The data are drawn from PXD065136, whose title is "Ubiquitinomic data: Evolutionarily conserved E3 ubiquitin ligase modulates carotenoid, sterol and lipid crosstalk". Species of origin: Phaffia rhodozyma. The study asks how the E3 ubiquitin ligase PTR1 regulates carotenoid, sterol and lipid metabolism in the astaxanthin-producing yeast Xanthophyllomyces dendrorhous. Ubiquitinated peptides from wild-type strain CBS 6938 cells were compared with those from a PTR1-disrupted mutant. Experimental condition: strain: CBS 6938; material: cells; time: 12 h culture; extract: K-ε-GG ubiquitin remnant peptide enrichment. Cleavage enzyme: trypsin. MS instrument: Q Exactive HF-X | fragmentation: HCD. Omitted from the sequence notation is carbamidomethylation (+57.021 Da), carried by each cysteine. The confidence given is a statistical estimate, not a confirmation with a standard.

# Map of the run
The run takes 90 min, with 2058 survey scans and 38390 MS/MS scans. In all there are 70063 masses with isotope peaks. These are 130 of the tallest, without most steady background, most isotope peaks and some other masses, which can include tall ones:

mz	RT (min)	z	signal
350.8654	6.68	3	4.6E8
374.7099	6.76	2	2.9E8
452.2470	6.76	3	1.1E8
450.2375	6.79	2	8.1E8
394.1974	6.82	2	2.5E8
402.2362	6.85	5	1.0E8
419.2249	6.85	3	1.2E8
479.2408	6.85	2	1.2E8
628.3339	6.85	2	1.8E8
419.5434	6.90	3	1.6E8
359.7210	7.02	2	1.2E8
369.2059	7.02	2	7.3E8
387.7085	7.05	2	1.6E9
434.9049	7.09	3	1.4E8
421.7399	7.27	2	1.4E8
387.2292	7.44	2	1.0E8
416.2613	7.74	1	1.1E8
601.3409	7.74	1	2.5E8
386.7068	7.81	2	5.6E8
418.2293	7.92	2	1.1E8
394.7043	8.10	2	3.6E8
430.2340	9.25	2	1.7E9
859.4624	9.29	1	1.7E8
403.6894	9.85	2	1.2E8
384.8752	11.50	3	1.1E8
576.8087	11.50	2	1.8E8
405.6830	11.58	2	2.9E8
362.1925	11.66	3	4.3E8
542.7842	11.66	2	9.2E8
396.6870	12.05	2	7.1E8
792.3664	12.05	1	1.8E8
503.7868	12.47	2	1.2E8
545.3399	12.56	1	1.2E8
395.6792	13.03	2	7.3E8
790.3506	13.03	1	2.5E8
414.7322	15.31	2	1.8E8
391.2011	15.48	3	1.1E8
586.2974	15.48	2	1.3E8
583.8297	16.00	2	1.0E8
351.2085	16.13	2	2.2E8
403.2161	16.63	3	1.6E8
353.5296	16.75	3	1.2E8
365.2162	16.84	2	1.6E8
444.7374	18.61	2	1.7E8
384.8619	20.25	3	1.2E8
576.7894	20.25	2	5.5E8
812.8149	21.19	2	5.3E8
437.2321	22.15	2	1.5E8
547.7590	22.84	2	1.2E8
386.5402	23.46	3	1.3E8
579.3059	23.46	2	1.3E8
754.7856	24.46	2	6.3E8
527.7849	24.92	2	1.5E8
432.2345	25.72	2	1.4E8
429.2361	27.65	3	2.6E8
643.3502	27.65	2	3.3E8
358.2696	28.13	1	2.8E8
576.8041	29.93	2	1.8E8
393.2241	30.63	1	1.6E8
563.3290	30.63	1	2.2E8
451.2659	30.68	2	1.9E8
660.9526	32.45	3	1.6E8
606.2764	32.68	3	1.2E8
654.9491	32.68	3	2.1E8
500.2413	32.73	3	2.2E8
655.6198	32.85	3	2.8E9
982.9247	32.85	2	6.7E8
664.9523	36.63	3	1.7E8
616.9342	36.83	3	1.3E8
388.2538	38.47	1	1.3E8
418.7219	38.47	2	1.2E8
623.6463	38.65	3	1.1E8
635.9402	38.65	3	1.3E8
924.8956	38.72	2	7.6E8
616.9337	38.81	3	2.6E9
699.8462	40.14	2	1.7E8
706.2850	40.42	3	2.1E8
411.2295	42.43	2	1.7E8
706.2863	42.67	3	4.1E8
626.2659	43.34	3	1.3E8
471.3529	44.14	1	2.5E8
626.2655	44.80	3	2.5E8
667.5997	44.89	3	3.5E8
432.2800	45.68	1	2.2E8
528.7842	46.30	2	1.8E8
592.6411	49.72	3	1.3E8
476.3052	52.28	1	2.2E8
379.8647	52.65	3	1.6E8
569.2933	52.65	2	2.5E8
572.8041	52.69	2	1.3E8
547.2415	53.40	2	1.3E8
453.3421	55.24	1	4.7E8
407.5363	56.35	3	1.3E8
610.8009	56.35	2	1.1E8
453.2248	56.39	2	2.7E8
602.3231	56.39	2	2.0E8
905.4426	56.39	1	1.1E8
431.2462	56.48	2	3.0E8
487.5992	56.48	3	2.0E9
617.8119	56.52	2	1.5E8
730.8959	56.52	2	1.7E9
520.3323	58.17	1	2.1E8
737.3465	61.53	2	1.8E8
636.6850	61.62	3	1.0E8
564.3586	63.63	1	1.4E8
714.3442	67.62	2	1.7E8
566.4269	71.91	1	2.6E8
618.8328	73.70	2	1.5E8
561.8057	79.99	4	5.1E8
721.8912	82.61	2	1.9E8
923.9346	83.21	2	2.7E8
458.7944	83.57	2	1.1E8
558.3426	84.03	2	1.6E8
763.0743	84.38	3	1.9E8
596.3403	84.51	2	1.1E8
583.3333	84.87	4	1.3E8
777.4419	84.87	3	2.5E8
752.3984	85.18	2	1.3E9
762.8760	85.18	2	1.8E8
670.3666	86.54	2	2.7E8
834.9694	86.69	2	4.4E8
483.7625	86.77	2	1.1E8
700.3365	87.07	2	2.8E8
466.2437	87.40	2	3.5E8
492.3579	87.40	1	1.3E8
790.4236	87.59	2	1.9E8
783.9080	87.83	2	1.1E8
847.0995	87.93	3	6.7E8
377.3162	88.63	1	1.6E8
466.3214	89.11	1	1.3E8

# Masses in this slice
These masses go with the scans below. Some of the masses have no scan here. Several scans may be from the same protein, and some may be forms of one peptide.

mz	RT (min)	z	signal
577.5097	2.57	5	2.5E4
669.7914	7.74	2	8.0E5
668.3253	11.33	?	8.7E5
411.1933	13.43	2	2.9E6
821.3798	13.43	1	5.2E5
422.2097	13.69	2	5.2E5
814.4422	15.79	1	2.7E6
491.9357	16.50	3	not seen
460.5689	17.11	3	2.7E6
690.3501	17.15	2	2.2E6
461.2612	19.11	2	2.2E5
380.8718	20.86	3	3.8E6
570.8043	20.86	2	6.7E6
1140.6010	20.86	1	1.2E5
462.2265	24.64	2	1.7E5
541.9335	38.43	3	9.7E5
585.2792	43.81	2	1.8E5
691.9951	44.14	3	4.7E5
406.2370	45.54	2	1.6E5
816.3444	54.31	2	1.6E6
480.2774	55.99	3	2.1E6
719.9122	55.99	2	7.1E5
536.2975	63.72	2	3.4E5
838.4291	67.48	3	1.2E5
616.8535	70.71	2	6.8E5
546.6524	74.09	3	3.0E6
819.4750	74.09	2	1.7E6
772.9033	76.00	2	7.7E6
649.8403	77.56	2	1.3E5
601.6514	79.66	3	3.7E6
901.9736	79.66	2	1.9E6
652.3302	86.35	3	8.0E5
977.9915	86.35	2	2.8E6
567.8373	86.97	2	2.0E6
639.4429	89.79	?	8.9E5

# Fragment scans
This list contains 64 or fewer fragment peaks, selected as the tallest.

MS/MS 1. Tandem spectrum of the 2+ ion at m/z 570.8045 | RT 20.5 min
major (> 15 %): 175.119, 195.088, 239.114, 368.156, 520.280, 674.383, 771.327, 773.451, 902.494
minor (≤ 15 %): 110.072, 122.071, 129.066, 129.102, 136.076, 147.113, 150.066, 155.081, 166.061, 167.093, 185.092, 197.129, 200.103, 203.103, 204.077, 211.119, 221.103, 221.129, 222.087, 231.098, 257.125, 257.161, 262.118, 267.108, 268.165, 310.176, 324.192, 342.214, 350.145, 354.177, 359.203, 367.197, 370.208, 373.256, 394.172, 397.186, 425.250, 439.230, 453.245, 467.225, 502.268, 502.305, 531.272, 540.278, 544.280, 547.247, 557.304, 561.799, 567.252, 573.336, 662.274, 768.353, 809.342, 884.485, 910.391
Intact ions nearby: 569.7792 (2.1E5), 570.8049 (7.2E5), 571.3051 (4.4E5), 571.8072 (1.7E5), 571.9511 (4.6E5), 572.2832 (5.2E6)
Possible sequences:
1. THEVTAEVVR | 99%
From: Mitochondrial nad-homo-isocitrate dehydrogenase (A0A0F7SF13, Phaffia rhodozyma)
Matched peaks:
mz,ion
110.072,H immonium
175.119,y1+
211.119,a2+
221.103,b2-H2O+
239.114,b2+
257.161,y2-NH3+
267.108,int(HE)
350.145,b3-H2O+
368.156,b3+
373.256,y3+
439.230,a4+
467.225,b4+
520.280,y9++
561.799,parent-H2O++
573.336,y5+
674.383,y6+
768.353,b7+
773.451,y7+
884.485,y8-H2O+
902.494,y8+

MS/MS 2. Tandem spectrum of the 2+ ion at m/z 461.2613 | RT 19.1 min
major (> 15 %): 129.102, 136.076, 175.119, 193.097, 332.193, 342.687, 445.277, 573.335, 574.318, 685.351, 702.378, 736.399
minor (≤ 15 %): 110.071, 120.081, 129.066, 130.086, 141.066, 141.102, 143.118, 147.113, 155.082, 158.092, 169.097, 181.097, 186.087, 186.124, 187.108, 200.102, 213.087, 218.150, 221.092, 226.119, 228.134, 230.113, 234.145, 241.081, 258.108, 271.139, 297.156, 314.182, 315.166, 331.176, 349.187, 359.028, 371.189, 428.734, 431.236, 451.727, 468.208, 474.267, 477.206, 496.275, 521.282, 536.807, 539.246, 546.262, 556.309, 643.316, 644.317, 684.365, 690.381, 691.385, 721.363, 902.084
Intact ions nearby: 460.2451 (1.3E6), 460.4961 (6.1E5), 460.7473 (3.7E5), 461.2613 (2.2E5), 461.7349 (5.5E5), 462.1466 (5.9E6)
Possible sequences:
1. GKYVIADR | 98%
From: Mitochondrial nad-homo-isocitrate dehydrogenase (A0A0F7SF13, Phaffia rhodozyma)
Matched peaks:
mz,ion
136.076,Y immonium
158.092,y1-NH3+
169.097,b2-NH3+
175.119,y1+
186.124,b2+
331.176,b3-H2O+
349.187,b3+
474.267,y4+
556.309,y5-NH3+
573.335,y5+
736.399,y6+
Looks chimeric with: GYQEINAK [z=2] - y1+ 147.113, y2+ 218.150, b2+ 221.092, y3+ 332.193, y4+ 445.277, y5+ 574.318, y6+ 702.378

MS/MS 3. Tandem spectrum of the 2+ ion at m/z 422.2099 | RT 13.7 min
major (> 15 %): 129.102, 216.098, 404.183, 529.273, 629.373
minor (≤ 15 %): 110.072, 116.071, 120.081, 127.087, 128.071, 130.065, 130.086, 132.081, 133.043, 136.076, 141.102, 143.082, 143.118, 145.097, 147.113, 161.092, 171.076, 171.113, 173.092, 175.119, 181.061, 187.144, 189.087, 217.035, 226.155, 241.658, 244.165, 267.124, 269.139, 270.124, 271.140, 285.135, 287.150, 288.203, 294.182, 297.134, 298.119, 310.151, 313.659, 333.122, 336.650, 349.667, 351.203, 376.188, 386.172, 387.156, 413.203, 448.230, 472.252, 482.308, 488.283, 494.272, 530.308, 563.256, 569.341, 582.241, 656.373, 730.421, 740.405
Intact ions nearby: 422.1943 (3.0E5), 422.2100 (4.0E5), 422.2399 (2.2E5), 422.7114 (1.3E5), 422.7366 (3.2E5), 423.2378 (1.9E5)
Possible sequences:
1. QWGGGNPK | 99%
From: Large ribosomal subunit protein uL23m (A0A0F7SHD2, Phaffia rhodozyma)
Matched peaks:
mz,ion
129.102,y1-H2O+
130.086,y1-NH3+
147.113,y1+
226.155,y2-H2O+
244.165,y2+
287.150,a2+
297.134,b2-H2O+
298.119,b2-NH3+
349.667,y7-NH3++
413.203,parent-H2O++
472.252,y5+
529.273,y6+
582.241,b6-H2O+

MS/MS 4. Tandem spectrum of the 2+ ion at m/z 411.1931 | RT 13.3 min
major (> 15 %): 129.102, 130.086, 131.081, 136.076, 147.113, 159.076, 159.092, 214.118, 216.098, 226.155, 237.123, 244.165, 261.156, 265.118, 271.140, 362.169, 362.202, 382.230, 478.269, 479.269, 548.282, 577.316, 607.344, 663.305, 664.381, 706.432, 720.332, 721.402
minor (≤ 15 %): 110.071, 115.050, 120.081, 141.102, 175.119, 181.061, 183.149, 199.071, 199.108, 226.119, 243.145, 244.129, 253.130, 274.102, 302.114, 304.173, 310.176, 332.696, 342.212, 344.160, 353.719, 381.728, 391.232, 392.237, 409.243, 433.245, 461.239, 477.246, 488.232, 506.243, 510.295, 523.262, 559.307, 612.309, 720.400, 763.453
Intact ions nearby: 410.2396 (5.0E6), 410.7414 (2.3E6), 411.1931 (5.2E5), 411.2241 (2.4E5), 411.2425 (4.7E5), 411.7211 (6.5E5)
Possible sequences:
1. TGDWTNK | 99%
From: Large ribosomal subunit protein uL23m (A0A0F7SHD2, Phaffia rhodozyma)
Matched peaks:
mz,ion
129.102,y1-H2O+
130.086,y1-NH3+
131.081,a2+
147.113,y1+
159.076,b2+
159.092,W immonium
243.145,y2-H2O+
244.129,y2-NH3+
261.156,y2+
274.102,b3+
362.202,y3+
548.282,y4+
663.305,y5+
720.332,y6+

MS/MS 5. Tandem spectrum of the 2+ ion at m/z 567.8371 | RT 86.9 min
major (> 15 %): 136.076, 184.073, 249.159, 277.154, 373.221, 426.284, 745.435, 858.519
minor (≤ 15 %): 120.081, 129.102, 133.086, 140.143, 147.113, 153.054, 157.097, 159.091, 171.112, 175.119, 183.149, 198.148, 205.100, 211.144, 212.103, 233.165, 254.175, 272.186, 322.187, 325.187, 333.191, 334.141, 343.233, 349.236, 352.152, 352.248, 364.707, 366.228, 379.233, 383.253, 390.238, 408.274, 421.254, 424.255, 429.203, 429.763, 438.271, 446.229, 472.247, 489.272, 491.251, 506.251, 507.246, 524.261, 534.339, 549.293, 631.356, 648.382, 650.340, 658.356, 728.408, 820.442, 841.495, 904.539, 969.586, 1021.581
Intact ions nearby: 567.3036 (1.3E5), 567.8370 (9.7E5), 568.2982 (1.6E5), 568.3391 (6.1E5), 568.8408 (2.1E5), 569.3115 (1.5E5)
Possible sequences:
1. IYLPNIVFR | 99%
From: Large ribosomal subunit protein uL23m (A0A0F7SHD2, Phaffia rhodozyma)
Matched peaks:
mz,ion
120.081,F immonium
136.076,Y immonium
175.119,y1+
183.149,int(LP-CO)
211.144,int(LP)
212.103,int(PN)
249.159,a2+
277.154,b2+
322.187,y2+
325.187,int(LPN)
364.707,y6-NH3++
373.221,y6++
390.238,b3+
421.254,y3+
424.255,int(PNIV)
429.763,y7++
438.271,int(LPNI)
534.339,y4+
631.356,y5-NH3+
648.382,y5+
728.408,y6-NH3+
745.435,y6+
841.495,y7-NH3+
858.519,y7+
1021.581,y8+

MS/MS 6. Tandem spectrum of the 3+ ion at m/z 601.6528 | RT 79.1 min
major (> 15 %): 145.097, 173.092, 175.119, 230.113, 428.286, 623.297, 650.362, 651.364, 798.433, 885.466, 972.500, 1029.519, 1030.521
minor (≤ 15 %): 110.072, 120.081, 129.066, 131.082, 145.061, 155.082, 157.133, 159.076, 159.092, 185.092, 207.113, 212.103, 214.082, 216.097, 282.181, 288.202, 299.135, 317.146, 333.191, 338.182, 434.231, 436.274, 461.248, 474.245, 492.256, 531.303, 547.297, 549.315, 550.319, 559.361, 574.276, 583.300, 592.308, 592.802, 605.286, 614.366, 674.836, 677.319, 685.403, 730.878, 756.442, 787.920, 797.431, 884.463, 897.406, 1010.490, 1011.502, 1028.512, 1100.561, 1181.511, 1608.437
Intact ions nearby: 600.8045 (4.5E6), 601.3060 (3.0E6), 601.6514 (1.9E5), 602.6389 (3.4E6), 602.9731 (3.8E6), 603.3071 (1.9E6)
Possible sequences:
1. SAALLLSHLGYTDQASR | 99%
From: Mitochondrial nad-homo-isocitrate dehydrogenase (A0A0F7SF13, Phaffia rhodozyma)
Matched peaks:
mz,ion
110.072,H immonium
131.082,a2+
159.076,b2+
175.119,y1+
212.103,b3-H2O+
230.113,b3+
333.191,y3+
461.248,y4+
574.276,y10++
677.319,y6+
730.878,y13++
897.406,y8+
1010.490,y9+
1011.502,y9+ isotope
Looks chimeric with: TAGSSFTNFLR [z=2] - b2+ 173.092, y2+ 288.202, b4+ 317.146, y4+ 549.315, y5+ 650.362, y6+ 797.431, y7+ 884.463, y9+ 1028.512

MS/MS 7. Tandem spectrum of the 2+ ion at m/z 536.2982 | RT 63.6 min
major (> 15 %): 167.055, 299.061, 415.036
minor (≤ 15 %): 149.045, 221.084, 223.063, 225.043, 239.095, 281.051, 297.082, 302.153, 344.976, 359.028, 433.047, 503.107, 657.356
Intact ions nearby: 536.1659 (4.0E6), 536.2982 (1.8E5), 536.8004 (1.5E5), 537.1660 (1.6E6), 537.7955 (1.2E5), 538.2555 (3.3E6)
Possible sequences:
1. LGMIPADGIGK | 60%
From: Mitochondrial nad-homo-isocitrate dehydrogenase (A0A0F7SF13, Phaffia rhodozyma), if the peptide is right
Matched peaks:
mz,ion
302.153,b3+
657.356,y7+

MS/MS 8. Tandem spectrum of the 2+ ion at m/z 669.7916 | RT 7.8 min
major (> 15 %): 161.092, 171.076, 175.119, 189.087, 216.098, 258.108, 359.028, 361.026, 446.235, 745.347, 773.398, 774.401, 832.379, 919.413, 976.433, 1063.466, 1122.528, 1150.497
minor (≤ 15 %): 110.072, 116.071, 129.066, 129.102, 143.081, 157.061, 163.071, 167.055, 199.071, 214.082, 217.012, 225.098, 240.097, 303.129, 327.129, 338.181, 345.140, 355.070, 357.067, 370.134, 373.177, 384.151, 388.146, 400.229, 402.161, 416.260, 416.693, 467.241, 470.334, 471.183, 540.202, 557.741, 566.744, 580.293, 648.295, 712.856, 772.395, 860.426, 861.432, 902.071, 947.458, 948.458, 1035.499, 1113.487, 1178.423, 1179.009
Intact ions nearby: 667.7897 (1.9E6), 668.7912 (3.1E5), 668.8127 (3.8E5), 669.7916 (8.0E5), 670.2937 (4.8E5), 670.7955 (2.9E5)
Possible sequences:
1. STSSGSSPSDPSSR | 99%
From: Large ribosomal subunit protein uL23m (A0A0F7SHD2, Phaffia rhodozyma)
Matched peaks:
mz,ion
161.092,a2+
171.076,b2-H2O+
175.119,y1+
189.087,b2+
258.108,b3-H2O+
345.140,b4-H2O+
373.177,y7++
402.161,b5-H2O+
416.693,y8++
446.235,y4+
566.744,y12-H2O++
648.295,y6+
745.347,y7+
832.379,y8+
919.413,y9+
976.433,y10+
1063.466,y11+
1150.497,y12+

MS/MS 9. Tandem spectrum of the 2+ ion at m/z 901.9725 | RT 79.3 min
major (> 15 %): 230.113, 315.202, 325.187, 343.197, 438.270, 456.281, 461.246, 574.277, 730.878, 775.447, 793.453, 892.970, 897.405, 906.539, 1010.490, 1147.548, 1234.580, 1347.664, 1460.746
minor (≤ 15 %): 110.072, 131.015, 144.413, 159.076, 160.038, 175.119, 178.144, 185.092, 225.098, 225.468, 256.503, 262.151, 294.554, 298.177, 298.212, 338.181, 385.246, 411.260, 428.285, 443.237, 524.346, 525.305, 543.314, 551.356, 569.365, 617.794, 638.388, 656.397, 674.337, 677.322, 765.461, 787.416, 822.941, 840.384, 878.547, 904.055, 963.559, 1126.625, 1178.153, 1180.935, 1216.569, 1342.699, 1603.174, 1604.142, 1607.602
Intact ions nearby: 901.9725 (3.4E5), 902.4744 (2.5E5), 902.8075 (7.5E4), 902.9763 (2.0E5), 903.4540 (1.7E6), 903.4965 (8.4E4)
Same neutral mass as scan 6, at another charge and at about the same time. Recurring here: that scan's b3+, y1+, y4+, y6+, y8+, y9+, y10++ and y13++.
Possible sequences:
1. SAALLLSHLGYTDQASR | 99%
From: Mitochondrial nad-homo-isocitrate dehydrogenase (A0A0F7SF13, Phaffia rhodozyma)
Matched peaks:
mz,ion
110.072,H immonium
159.076,b2+
175.119,y1+
225.098,int(SH)
230.113,b3+
262.151,y2+
298.212,int(ALL)
315.202,a4+
325.187,b4-H2O+
338.181,int(LSH)
343.197,b4+
428.285,a5+
438.270,b5-H2O+
443.237,y4-H2O+
456.281,b5+
461.246,y4+
551.356,b6-H2O+
569.365,b6+
574.277,y10++
617.794,y11++
638.388,b7-H2O+
656.397,b7+
674.337,y12++
677.322,y6+
730.878,y13++
765.461,a8+
775.447,b8-H2O+
787.416,y14++
793.453,b8+
822.941,y15++
840.384,y7+
878.547,a9+
892.970,parent-H2O++
897.405,y8+
906.539,b9+
963.559,b10+
1010.490,y9+
1126.625,b11+
1147.548,y10+
1216.569,y11-H2O+
1234.580,y11+
1342.699,b13+
1347.664,y12+
1460.746,y13+

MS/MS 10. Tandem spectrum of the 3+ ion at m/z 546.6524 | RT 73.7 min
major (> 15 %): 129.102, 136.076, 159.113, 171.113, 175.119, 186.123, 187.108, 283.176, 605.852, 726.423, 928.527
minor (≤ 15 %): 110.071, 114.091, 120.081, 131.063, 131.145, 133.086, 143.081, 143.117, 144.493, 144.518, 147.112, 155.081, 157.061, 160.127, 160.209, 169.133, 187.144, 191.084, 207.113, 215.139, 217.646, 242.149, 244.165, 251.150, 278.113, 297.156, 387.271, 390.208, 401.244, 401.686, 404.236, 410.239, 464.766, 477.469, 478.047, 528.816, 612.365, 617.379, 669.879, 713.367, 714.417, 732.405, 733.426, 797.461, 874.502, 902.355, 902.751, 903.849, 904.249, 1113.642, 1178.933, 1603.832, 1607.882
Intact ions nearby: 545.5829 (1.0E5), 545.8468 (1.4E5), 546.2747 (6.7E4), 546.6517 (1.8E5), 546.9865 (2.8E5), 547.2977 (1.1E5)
Possible sequences:
1. SVLGAPGKPVDMVIVR | 99%
From: Mitochondrial nad-homo-isocitrate dehydrogenase (A0A0F7SF13, Phaffia rhodozyma)
Matched peaks:
mz,ion
143.117,int(LG-CO)
155.081,int(PG)
159.113,a2+
171.113,int(LG)
175.119,y1+
186.123,int(GK)
187.108,b2+
242.149,int(LGA)
283.176,int(PGK)
387.271,y3+
404.236,b9++
410.239,b5-H2O+
464.766,y8++
528.816,y9++
605.852,y11++
617.379,y5+
669.879,y13++
726.423,y14++
732.405,y6+
928.527,y8+
1113.642,y10+

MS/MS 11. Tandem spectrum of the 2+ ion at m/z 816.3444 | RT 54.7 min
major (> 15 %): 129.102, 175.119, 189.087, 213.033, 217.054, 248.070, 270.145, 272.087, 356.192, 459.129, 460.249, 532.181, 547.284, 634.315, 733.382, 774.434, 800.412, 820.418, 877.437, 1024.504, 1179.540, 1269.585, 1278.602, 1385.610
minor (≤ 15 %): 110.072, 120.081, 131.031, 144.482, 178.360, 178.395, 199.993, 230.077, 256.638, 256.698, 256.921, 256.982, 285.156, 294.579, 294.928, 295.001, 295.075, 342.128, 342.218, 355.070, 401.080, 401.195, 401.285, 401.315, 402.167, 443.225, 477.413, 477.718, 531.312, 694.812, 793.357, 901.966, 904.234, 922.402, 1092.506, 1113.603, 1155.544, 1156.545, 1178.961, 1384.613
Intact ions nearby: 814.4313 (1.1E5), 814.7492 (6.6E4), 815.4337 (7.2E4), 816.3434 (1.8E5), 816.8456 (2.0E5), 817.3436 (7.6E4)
Possible sequences:
1. SCDGGMFGSVSSPSTR | 99%
From: Mitochondrial nad-homo-isocitrate dehydrogenase (A0A0F7SF13, Phaffia rhodozyma)
Matched peaks:
mz,ion
120.081,F immonium
175.119,y1+
189.087,int(ST)
230.077,int(DGG)
248.070,b2+
443.225,y4-NH3+
459.129,b5-H2O+
460.249,y4+
547.284,y5+
634.315,y6+
733.382,y7+
820.418,y8+
877.437,y9+
1024.504,y10+
1155.544,y11+
1156.545,y11+ isotope
1269.585,y13+
1384.613,y14+
1385.610,y14+ isotope

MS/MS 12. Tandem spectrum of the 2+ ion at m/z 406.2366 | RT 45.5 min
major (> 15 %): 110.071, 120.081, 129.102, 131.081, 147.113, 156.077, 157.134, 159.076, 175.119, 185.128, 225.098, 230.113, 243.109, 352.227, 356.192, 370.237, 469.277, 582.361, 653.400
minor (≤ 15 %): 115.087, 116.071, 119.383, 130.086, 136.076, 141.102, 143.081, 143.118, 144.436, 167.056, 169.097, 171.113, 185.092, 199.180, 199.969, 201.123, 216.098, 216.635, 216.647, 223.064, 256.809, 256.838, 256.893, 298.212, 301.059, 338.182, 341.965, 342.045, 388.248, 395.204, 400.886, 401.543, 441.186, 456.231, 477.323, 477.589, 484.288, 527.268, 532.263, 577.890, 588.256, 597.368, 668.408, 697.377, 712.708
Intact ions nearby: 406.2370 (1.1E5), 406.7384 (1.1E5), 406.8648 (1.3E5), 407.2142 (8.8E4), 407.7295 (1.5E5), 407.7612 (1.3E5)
Against scan 9, the neutral mass is about 991.47 Da lighter. Shared peaks include scan 9's b2+ and b3+. Shifted by that mass: scan 9's y10+ to 156.077 (y1+ here), y11+ to 243.109 (y2+ here), y12+ to 356.192 (y3+ here), y13+ to 469.277 (y4+ here).
Possible sequences:
1. SAALLLSH | 99%
From: Mitochondrial nad-homo-isocitrate dehydrogenase (A0A0F7SF13, Phaffia rhodozyma)
Matched peaks:
mz,ion
110.071,H immonium
115.087,int(AA-CO)
131.081,a2+
143.081,int(AA)
156.077,y1+
157.134,int(AL-CO)
159.076,b2+
185.128,int(AL)
201.123,int(LS)
225.098,y2-H2O+
230.113,b3+
243.109,y2+
298.212,int(ALL)
338.182,y3-H2O+
356.192,y3+
469.277,y4+
582.361,y5+
653.400,y6+

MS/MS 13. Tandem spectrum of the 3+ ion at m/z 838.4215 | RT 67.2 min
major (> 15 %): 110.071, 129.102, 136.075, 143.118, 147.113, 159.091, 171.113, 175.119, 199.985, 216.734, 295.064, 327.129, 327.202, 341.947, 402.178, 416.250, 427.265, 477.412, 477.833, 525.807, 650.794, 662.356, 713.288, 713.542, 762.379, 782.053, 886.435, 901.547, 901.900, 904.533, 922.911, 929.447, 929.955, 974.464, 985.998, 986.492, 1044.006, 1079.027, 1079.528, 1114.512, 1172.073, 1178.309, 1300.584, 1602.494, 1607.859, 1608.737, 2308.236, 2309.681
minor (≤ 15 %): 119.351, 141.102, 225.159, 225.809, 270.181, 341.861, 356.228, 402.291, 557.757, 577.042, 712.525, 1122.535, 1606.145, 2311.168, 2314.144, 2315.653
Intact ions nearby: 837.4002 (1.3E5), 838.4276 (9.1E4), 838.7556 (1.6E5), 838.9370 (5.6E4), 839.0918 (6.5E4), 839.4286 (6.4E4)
Possible sequences:
1. AVVGLTKPFHYPNDPDNMTPTAK | 90%
From: Large ribosomal subunit protein uL23m (A0A0F7SHD2, Phaffia rhodozyma)
Matched peaks:
mz,ion
110.071,H immonium
129.102,y1-H2O+
136.075,Y immonium
143.118,a2+
147.113,y1+
171.113,b2+
270.181,b3+
327.129,int(PND)
327.202,b4+
416.250,y4+
525.807,b10++
650.794,y12++
762.379,y7+
922.911,y16++
974.464,y9+
1122.535,y20++
1172.073,y21++
1300.584,y12+

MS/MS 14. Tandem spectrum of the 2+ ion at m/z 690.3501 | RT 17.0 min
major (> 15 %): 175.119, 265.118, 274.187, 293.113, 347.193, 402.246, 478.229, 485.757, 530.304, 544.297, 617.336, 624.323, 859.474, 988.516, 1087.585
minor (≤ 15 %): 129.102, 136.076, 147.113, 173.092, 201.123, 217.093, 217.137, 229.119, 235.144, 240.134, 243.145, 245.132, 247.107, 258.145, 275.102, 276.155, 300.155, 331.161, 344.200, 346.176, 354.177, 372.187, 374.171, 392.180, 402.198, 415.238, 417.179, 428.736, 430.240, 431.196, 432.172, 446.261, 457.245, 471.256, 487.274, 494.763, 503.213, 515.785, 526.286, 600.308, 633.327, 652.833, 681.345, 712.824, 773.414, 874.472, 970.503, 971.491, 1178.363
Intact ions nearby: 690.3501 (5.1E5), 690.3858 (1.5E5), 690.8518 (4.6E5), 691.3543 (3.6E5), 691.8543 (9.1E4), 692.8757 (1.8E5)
Possible sequences:
1. EYVEK(gg)SQQVR | 99%
From: Uncharacterized protein (A0A0F7SMN5, Phaffia rhodozyma)
Matched peaks:
mz,ion
136.076,Y immonium
175.119,y1+
201.123,int(VE-CO)
229.119,int(VE)
265.118,a2+
274.187,y2+
275.102,b2-H2O+
293.113,b2+
354.177,int(EK(gg)-H2O)
372.187,int(EK(gg))
374.171,b3-H2O+
392.180,b3+
402.246,y3+
430.240,y6++
471.256,int(VEK(gg))
485.757,y7-H2O++
494.763,y7++
503.213,b4-H2O+
530.304,y4+
544.297,y8++
600.308,y5-NH3+
617.336,y5+
681.345,parent-H2O++
859.474,y6+
970.503,y7-H2O+
971.491,y7-NH3+
988.516,y7+
1087.585,y8+

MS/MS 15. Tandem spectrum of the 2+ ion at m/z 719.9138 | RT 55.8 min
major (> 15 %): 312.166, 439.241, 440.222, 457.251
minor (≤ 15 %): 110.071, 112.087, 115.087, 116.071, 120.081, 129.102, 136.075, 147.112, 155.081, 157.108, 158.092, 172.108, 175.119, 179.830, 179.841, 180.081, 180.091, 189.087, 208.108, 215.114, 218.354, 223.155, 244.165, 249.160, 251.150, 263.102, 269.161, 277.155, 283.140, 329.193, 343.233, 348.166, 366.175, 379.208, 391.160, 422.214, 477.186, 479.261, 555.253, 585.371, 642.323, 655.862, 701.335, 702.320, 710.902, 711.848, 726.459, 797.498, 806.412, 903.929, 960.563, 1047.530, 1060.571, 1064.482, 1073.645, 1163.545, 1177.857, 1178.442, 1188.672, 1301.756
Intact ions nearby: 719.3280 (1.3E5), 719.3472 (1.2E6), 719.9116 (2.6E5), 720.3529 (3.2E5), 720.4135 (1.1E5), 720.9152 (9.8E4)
Possible sequences:
1. HLDLYANIRPVK | 99%
From: Mitochondrial nad-homo-isocitrate dehydrogenase (A0A0F7SF13, Phaffia rhodozyma)
Matched peaks:
mz,ion
110.071,H immonium
112.087,R-NH3 immonium
129.102,y1-H2O+
136.075,Y immonium
147.112,y1+
223.155,a2+
251.150,b2+
343.233,y3+
348.166,b3-H2O+
366.175,b3+
479.261,b4+
642.323,b5+
710.902,parent-H2O++
726.459,y6+
797.498,y7+
960.563,y8+
1073.645,y9+
1188.672,y10+
1301.756,y11+

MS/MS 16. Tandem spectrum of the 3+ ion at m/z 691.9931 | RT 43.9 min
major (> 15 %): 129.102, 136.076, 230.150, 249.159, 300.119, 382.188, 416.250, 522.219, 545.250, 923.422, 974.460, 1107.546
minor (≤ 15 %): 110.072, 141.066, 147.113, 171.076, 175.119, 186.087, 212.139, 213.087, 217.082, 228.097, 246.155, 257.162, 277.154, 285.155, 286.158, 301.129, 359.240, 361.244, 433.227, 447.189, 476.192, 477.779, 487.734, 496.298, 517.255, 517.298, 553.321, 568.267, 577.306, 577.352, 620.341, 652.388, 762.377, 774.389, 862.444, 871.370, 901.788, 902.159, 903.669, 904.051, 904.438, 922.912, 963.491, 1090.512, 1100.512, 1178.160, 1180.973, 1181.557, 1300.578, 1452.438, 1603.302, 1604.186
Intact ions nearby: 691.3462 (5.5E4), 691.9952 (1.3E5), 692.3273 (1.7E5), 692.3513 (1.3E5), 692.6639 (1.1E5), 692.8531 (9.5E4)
Against scan 13, this peptide measures about 439.29 Da lighter. Shared peaks include that scan's y1+, y4+, y7+, y9+, y12+ and y16++.
Possible sequences:
1. TKPFHYPNDPDNMTPTAK | 90%
From: Large ribosomal subunit protein uL23m (A0A0F7SHD2, Phaffia rhodozyma)
Matched peaks:
mz,ion
110.072,H immonium
129.102,y1-H2O+
136.076,Y immonium
147.113,y1+
212.139,b2-H2O+
230.150,b2+
382.188,int(PFH)
416.250,y4+
487.734,y9++
517.298,y5+
545.250,y10++
762.377,y7+
774.389,b6+
922.912,y16++
974.460,y9+
1100.512,b9+
1300.578,y12+

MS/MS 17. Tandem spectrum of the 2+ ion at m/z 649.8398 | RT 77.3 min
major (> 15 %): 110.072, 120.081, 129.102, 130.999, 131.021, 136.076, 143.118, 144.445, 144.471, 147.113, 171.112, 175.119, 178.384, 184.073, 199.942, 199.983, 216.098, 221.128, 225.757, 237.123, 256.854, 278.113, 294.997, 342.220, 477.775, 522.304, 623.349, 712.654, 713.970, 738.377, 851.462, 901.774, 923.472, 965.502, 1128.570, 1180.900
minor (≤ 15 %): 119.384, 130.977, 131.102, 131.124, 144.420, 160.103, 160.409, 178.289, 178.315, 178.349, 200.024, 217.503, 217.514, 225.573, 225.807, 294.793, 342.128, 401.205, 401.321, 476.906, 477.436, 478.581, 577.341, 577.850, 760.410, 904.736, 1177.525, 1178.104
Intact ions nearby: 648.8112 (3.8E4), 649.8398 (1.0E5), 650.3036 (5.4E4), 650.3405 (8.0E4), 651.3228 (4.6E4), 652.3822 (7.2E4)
Possible sequences:
1. AVYNLDTTFVR | 99%
From: Large ribosomal subunit protein uL23m (A0A0F7SHD2, Phaffia rhodozyma)
Matched peaks:
mz,ion
120.081,F immonium
136.076,Y immonium
143.118,a2+
171.112,b2+
175.119,y1+
522.304,y4+
623.349,y5+
738.377,y6+
851.462,y7+
965.502,y8+
1128.570,y9+

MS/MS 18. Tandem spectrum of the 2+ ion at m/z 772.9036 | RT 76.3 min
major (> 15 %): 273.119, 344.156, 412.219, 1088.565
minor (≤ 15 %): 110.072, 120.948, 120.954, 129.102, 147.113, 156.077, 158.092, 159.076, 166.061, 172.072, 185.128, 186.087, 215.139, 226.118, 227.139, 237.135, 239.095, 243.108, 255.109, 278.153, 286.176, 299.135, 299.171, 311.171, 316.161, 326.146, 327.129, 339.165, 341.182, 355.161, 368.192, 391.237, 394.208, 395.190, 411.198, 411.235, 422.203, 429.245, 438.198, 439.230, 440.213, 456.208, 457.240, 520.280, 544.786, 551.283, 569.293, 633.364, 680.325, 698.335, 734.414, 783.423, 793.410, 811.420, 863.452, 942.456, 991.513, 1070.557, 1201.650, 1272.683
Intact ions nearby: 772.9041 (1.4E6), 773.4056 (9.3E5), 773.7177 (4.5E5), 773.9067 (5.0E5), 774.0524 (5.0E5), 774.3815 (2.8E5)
Possible sequences:
1. TGNALPQETIEIMK | 99%
From: Mitochondrial nad-homo-isocitrate dehydrogenase (A0A0F7SF13, Phaffia rhodozyma)
Matched peaks:
mz,ion
129.102,y1-H2O+
147.113,y1+
158.092,int(NA-CO)
159.076,b2+
172.072,int(GN)
185.128,int(AL)
186.087,int(NA)
215.139,int(TI)
226.118,int(PQ)
243.108,int(GNA)
255.109,b3-H2O+
273.119,b3+
278.153,y2+
299.171,int(NAL)
316.161,a4+
326.146,b4-H2O+
327.129,b4-NH3+
344.156,b4+
355.161,int(PQE)
391.237,y3+
429.245,a5+
439.230,b5-H2O+
440.213,b5-NH3+
456.208,int(PQET)
457.240,b5+
520.280,y4+
544.786,y9++
569.293,int(PQETI)
633.364,y5+
698.335,int(PQETIE)
734.414,y6+
863.452,y7+
991.513,y8+
1070.557,y9-H2O+
1088.565,y9+
1201.650,y10+
1272.683,y11+

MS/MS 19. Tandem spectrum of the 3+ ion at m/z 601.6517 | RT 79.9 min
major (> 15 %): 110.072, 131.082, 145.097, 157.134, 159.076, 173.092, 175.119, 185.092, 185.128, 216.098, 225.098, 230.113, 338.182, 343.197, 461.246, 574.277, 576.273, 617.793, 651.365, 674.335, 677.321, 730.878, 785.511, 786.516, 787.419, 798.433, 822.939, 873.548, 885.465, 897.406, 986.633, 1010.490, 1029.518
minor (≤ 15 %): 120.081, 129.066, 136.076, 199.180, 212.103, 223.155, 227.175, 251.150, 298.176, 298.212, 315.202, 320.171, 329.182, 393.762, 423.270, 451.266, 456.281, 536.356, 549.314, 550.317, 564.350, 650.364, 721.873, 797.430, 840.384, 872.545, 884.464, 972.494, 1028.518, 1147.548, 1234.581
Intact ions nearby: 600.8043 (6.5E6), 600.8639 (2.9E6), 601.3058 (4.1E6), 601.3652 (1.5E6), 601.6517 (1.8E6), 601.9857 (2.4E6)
Same neutral mass as scan 9, at another charge. The peaks in common include that scan's y10+, y10++, y11+, y11++, y12++, y13++, y14++ and y15++.
Possible sequences:
1. SAALLLSHLGYTDQASR | 99%
From: Mitochondrial nad-homo-isocitrate dehydrogenase (A0A0F7SF13, Phaffia rhodozyma)
Matched peaks:
mz,ion
110.072,H immonium
131.082,a2+
136.076,Y immonium
157.134,int(AL-CO)
159.076,b2+
175.119,y1+
185.128,int(AL)
199.180,int(LL-CO)
212.103,b3-H2O+
223.155,int(HL-CO)
225.098,int(SH)
227.175,int(LL)
230.113,b3+
251.150,int(HL)
298.212,int(ALL)
315.202,a4+
320.171,int(LSH-H2O)
338.182,int(LSH)
343.197,b4+
451.266,int(LLSH)
456.281,b5+
461.246,y4+
574.277,y10++
576.273,y5+
617.793,y11++
674.335,y12++
677.321,y6+
721.873,y13-H2O++
730.878,y13++
787.419,y14++
822.939,y15++
840.384,y7+
897.406,y8+
1010.490,y9+
1147.548,y10+
1234.581,y11+
Looks chimeric with: TAGSSFTNFLR [z=2] - b2+ 173.092, y4+ 549.314, y5+ 650.364, y6+ 797.430, y7+ 884.464, y9+ 1028.518

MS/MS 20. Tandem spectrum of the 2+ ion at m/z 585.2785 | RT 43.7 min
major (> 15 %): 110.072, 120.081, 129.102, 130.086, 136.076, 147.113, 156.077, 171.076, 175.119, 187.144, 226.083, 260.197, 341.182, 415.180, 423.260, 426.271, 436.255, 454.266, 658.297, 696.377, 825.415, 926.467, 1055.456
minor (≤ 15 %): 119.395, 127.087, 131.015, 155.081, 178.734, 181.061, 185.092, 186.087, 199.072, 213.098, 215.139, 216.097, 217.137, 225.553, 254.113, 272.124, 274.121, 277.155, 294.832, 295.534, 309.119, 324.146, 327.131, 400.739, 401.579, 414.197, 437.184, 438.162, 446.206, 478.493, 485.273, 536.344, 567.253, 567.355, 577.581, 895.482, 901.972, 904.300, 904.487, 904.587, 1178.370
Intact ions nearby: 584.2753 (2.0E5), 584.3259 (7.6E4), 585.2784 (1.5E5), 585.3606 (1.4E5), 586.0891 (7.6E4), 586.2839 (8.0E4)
Possible sequences:
1. ENTECLYIK | 99%
From: Mitochondrial nad-homo-isocitrate dehydrogenase (A0A0F7SF13, Phaffia rhodozyma)
Matched peaks:
mz,ion
129.102,y1-H2O+
130.086,y1-NH3+
136.076,Y immonium
147.113,y1+
216.097,a2+
226.083,b2-H2O+
260.197,y2+
327.131,b3-H2O+
423.260,y3+
437.184,int(CLY)
536.344,y4+
696.377,y5+
825.415,y6+
926.467,y7+

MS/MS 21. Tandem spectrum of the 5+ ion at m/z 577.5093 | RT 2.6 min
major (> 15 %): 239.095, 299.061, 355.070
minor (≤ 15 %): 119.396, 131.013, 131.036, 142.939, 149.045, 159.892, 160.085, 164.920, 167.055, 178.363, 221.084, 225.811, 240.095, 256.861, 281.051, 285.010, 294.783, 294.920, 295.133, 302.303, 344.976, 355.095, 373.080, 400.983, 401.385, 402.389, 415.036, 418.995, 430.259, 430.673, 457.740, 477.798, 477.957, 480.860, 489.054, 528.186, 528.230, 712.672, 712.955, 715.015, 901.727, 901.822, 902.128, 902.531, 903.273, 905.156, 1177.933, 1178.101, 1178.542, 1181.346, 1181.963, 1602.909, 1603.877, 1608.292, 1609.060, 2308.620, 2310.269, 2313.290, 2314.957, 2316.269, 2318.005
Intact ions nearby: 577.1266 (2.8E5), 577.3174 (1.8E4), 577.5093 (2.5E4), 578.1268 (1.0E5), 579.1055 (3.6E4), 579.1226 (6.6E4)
Possible sequences: no peptide assigned

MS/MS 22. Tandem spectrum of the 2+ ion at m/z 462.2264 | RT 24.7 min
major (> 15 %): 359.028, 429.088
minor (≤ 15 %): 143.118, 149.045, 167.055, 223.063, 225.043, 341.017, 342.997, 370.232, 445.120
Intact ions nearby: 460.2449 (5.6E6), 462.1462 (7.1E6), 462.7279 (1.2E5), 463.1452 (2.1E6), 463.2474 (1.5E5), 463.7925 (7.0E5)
Possible sequences:
1. AVFDSAEGK | 60%
From: Mitochondrial nad-homo-isocitrate dehydrogenase (A0A0F7SF13, Phaffia rhodozyma), if the peptide is right
Matched peaks:
mz,ion
143.118,a2+

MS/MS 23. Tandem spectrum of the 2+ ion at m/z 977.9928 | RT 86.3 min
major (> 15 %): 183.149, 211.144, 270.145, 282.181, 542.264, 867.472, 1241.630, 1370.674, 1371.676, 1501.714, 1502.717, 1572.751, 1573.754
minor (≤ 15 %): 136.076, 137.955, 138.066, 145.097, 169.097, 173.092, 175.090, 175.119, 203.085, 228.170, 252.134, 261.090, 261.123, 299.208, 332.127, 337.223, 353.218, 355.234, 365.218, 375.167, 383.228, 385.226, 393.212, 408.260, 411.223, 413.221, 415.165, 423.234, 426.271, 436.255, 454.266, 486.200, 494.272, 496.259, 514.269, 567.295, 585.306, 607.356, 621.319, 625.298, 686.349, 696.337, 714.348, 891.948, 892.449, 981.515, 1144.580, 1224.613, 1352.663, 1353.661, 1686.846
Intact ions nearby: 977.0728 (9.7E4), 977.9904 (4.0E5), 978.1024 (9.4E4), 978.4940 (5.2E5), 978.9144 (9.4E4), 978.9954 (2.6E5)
Possible sequences:
1. TAPIAMEPYNPYIATFR | 99%
From: Large ribosomal subunit protein uL23m (A0A0F7SHD2, Phaffia rhodozyma)
Matched peaks:
mz,ion
136.076,Y immonium
145.097,a2+
169.097,int(AP)
173.092,b2+
175.090,int(AM-CO)
175.119,y1+
183.149,int(PI-CO)
203.085,int(AM)
211.144,int(PI)
252.134,b3-H2O+
261.090,int(ME)
261.123,int(PY)
270.145,b3+
282.181,int(API)
332.127,int(AME)
353.218,int(APIA)
355.234,a4+
365.218,b4-H2O+
375.167,int(PYN)
383.228,b4+
413.221,int(PIAM)
423.234,y3+
426.271,a5+
436.255,b5-H2O+
454.266,b5+
494.272,y4+
542.264,int(PIAME)
567.295,b6-H2O+
585.306,b6+
607.356,y5+
621.319,y10++
686.349,a7+
696.337,b7-H2O+
714.348,b7+
867.472,y7+
891.948,y15++
892.449,y15++ isotope
981.515,y8+
1144.580,y9+
1224.613,y10-NH3+
1241.630,y10+
1352.663,y11-H2O+
1353.661,y11-H2O+ isotope
1370.674,y11+
1371.676,y11+ isotope
1501.714,y12+
1502.717,y12+ isotope
1572.751,y13+
1573.754,y13+ isotope

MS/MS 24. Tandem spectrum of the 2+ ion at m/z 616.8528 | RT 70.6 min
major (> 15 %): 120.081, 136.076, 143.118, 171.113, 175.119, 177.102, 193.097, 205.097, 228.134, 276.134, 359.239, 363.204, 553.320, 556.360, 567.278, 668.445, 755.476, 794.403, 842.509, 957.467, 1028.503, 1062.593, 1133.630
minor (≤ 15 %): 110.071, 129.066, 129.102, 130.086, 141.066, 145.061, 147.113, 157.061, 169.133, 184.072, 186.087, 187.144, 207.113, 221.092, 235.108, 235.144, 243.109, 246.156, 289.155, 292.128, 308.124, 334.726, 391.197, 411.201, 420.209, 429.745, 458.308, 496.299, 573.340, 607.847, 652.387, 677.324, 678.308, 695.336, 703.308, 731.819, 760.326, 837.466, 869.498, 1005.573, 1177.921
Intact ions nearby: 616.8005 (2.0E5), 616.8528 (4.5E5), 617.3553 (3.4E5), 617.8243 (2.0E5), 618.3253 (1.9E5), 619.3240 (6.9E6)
Possible sequences:
1. VAGYSSPIVALR | 99%
From: Mitochondrial nad-homo-isocitrate dehydrogenase (A0A0F7SF13, Phaffia rhodozyma)
Matched peaks:
mz,ion
129.066,int(AG)
136.076,Y immonium
143.118,a2+
171.113,b2+
175.119,y1+
193.097,int(GY-CO)
221.092,int(GY)
228.134,b3+
292.128,int(AGY)
308.124,int(GYS)
334.726,y6++
359.239,y3+
363.204,a4+
391.197,b4+
458.308,y4+
607.847,parent-H2O++
668.445,y6+
755.476,y7+
842.509,y8+
1005.573,y9+
1062.593,y10+
1133.630,y11+
Looks chimeric with: GFAYVQFGSEK [z=2] - y1+ 147.113, b2+ 205.097, b3+ 276.134, y4+ 420.209, y5+ 567.278, y6+ 695.336, y7+ 794.403, y8+ 957.467, y9+ 1028.503

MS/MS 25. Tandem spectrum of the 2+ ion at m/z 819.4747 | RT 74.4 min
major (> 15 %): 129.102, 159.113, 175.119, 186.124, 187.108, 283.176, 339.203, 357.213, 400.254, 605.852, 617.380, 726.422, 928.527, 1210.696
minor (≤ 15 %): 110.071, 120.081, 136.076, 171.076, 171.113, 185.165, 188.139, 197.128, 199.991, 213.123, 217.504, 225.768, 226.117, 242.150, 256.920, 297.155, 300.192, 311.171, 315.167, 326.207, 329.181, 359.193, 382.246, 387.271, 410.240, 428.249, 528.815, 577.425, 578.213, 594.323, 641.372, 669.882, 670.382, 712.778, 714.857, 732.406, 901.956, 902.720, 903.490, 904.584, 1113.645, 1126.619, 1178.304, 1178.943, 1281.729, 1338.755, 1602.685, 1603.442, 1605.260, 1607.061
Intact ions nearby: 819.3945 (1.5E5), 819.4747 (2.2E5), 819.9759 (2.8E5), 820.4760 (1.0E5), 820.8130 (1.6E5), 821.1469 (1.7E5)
Same neutral mass as scan 10, at another charge. Recurring here: scan 10's y5+, y6+, y8+, y9++, y10+, y11++, y13++ and y14++.
Possible sequences:
1. SVLGAPGKPVDMVIVR | 99%
From: Mitochondrial nad-homo-isocitrate dehydrogenase (A0A0F7SF13, Phaffia rhodozyma)
Matched peaks:
mz,ion
159.113,a2+
171.113,int(LG)
175.119,y1+
186.124,int(GK)
187.108,b2+
197.128,int(PV)
226.117,int(GAP)
242.150,int(LGA)
283.176,int(PGK)
300.192,b3+
339.203,b4-H2O+
357.213,b4+
382.246,int(GKPV)
387.271,y3+
400.254,a5+
410.240,b5-H2O+
428.249,b5+
528.815,y9++
594.323,int(PGKPVD)
605.852,y11++
617.380,y5+
641.372,y12++
669.882,y13++
670.382,y13++ isotope
726.422,y14++
732.406,y6+
928.527,y8+
1113.645,y10+
1210.696,y11+
1281.729,y12+
1338.755,y13+

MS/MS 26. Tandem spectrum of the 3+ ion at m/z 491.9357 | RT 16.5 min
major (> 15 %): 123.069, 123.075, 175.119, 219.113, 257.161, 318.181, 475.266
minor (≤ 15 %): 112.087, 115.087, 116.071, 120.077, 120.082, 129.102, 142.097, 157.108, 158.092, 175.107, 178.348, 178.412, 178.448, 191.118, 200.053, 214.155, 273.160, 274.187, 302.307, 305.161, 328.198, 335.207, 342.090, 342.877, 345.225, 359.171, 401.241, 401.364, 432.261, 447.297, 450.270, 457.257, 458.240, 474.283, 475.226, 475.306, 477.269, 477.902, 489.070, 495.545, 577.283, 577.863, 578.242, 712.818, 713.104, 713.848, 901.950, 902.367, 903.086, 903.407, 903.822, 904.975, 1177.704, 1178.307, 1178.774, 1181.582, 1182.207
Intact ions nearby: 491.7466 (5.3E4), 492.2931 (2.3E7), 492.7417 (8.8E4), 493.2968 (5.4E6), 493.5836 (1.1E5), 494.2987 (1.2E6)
Possible sequences: none found

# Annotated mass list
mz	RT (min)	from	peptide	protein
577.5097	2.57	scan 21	unknown	-
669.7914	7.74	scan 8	STSSGSSPSDPSSR	Large ribosomal subunit protein uL23m (A0A0F7SHD2)
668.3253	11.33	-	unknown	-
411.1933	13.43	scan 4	TGDWTNK	Large ribosomal subunit protein uL23m (A0A0F7SHD2)
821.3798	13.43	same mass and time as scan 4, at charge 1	TGDWTNK	Large ribosomal subunit protein uL23m (A0A0F7SHD2)
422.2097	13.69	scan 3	QWGGGNPK	Large ribosomal subunit protein uL23m (A0A0F7SHD2)
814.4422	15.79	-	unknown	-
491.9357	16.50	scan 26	unknown	-
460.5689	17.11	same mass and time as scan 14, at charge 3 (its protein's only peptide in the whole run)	EYVEK(gg)SQQVR	Uncharacterized protein (A0A0F7SMN5) (rests on one peptide)
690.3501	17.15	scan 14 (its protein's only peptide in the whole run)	EYVEK(gg)SQQVR	Uncharacterized protein (A0A0F7SMN5) (rests on one peptide)
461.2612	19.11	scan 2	GKYVIADR	Mitochondrial nad-homo-isocitrate dehydrogenase (A0A0F7SF13)
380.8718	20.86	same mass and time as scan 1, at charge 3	THEVTAEVVR	Mitochondrial nad-homo-isocitrate dehydrogenase (A0A0F7SF13)
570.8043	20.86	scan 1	THEVTAEVVR	Mitochondrial nad-homo-isocitrate dehydrogenase (A0A0F7SF13)
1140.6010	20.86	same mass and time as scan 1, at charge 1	THEVTAEVVR	Mitochondrial nad-homo-isocitrate dehydrogenase (A0A0F7SF13)
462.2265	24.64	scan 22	AVFDSAEGK (uncertain)	Mitochondrial nad-homo-isocitrate dehydrogenase (A0A0F7SF13), if the peptide is right
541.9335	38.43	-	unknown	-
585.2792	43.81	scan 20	ENTECLYIK	Mitochondrial nad-homo-isocitrate dehydrogenase (A0A0F7SF13)
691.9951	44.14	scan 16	TKPFHYPNDPDNMTPTAK	Large ribosomal subunit protein uL23m (A0A0F7SHD2)
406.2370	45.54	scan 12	SAALLLSH	Mitochondrial nad-homo-isocitrate dehydrogenase (A0A0F7SF13)
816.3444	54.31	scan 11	SCDGGMFGSVSSPSTR	Mitochondrial nad-homo-isocitrate dehydrogenase (A0A0F7SF13)
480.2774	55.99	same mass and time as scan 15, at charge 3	HLDLYANIRPVK	Mitochondrial nad-homo-isocitrate dehydrogenase (A0A0F7SF13)
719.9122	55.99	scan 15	HLDLYANIRPVK	Mitochondrial nad-homo-isocitrate dehydrogenase (A0A0F7SF13)
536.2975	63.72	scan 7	LGMIPADGIGK (uncertain)	Mitochondrial nad-homo-isocitrate dehydrogenase (A0A0F7SF13), if the peptide is right
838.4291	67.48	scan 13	AVVGLTKPFHYPNDPDNMTPTAK	Large ribosomal subunit protein uL23m (A0A0F7SHD2)
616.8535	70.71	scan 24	VAGYSSPIVALR	Mitochondrial nad-homo-isocitrate dehydrogenase (A0A0F7SF13)
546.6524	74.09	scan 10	SVLGAPGKPVDMVIVR	Mitochondrial nad-homo-isocitrate dehydrogenase (A0A0F7SF13)
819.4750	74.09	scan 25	SVLGAPGKPVDMVIVR	Mitochondrial nad-homo-isocitrate dehydrogenase (A0A0F7SF13)
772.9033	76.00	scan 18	TGNALPQETIEIMK	Mitochondrial nad-homo-isocitrate dehydrogenase (A0A0F7SF13)
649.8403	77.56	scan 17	AVYNLDTTFVR	Large ribosomal subunit protein uL23m (A0A0F7SHD2)
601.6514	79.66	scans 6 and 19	SAALLLSHLGYTDQASR	Mitochondrial nad-homo-isocitrate dehydrogenase (A0A0F7SF13)
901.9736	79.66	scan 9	SAALLLSHLGYTDQASR	Mitochondrial nad-homo-isocitrate dehydrogenase (A0A0F7SF13)
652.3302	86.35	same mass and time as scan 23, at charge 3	TAPIAMEPYNPYIATFR	Large ribosomal subunit protein uL23m (A0A0F7SHD2)
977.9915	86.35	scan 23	TAPIAMEPYNPYIATFR	Large ribosomal subunit protein uL23m (A0A0F7SHD2)
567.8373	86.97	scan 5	IYLPNIVFR	Large ribosomal subunit protein uL23m (A0A0F7SHD2)
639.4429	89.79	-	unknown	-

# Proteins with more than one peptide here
- Scans 1, 2, 6, 9, 10, 11, 12, 15, 18, 19, 20, 24 and 25: 10 peptides of Mitochondrial nad-homo-isocitrate dehydrogenase (A0A0F7SF13, Phaffia rhodozyma). These scans cover residues 56-97, 99-135, 151-158, 318-334 and 365-374 of its 378 residues. Scans 7 and 22 may belong here too.
- Scans 3, 4, 5, 8, 13, 16, 17 and 23: 8 peptides of Large ribosomal subunit protein uL23m (A0A0F7SHD2, Phaffia rhodozyma). These scans cover residues 38-51, 200-206, 212-220, 236-252, 268-278, 306-328 and 360-367 of its 403 residues.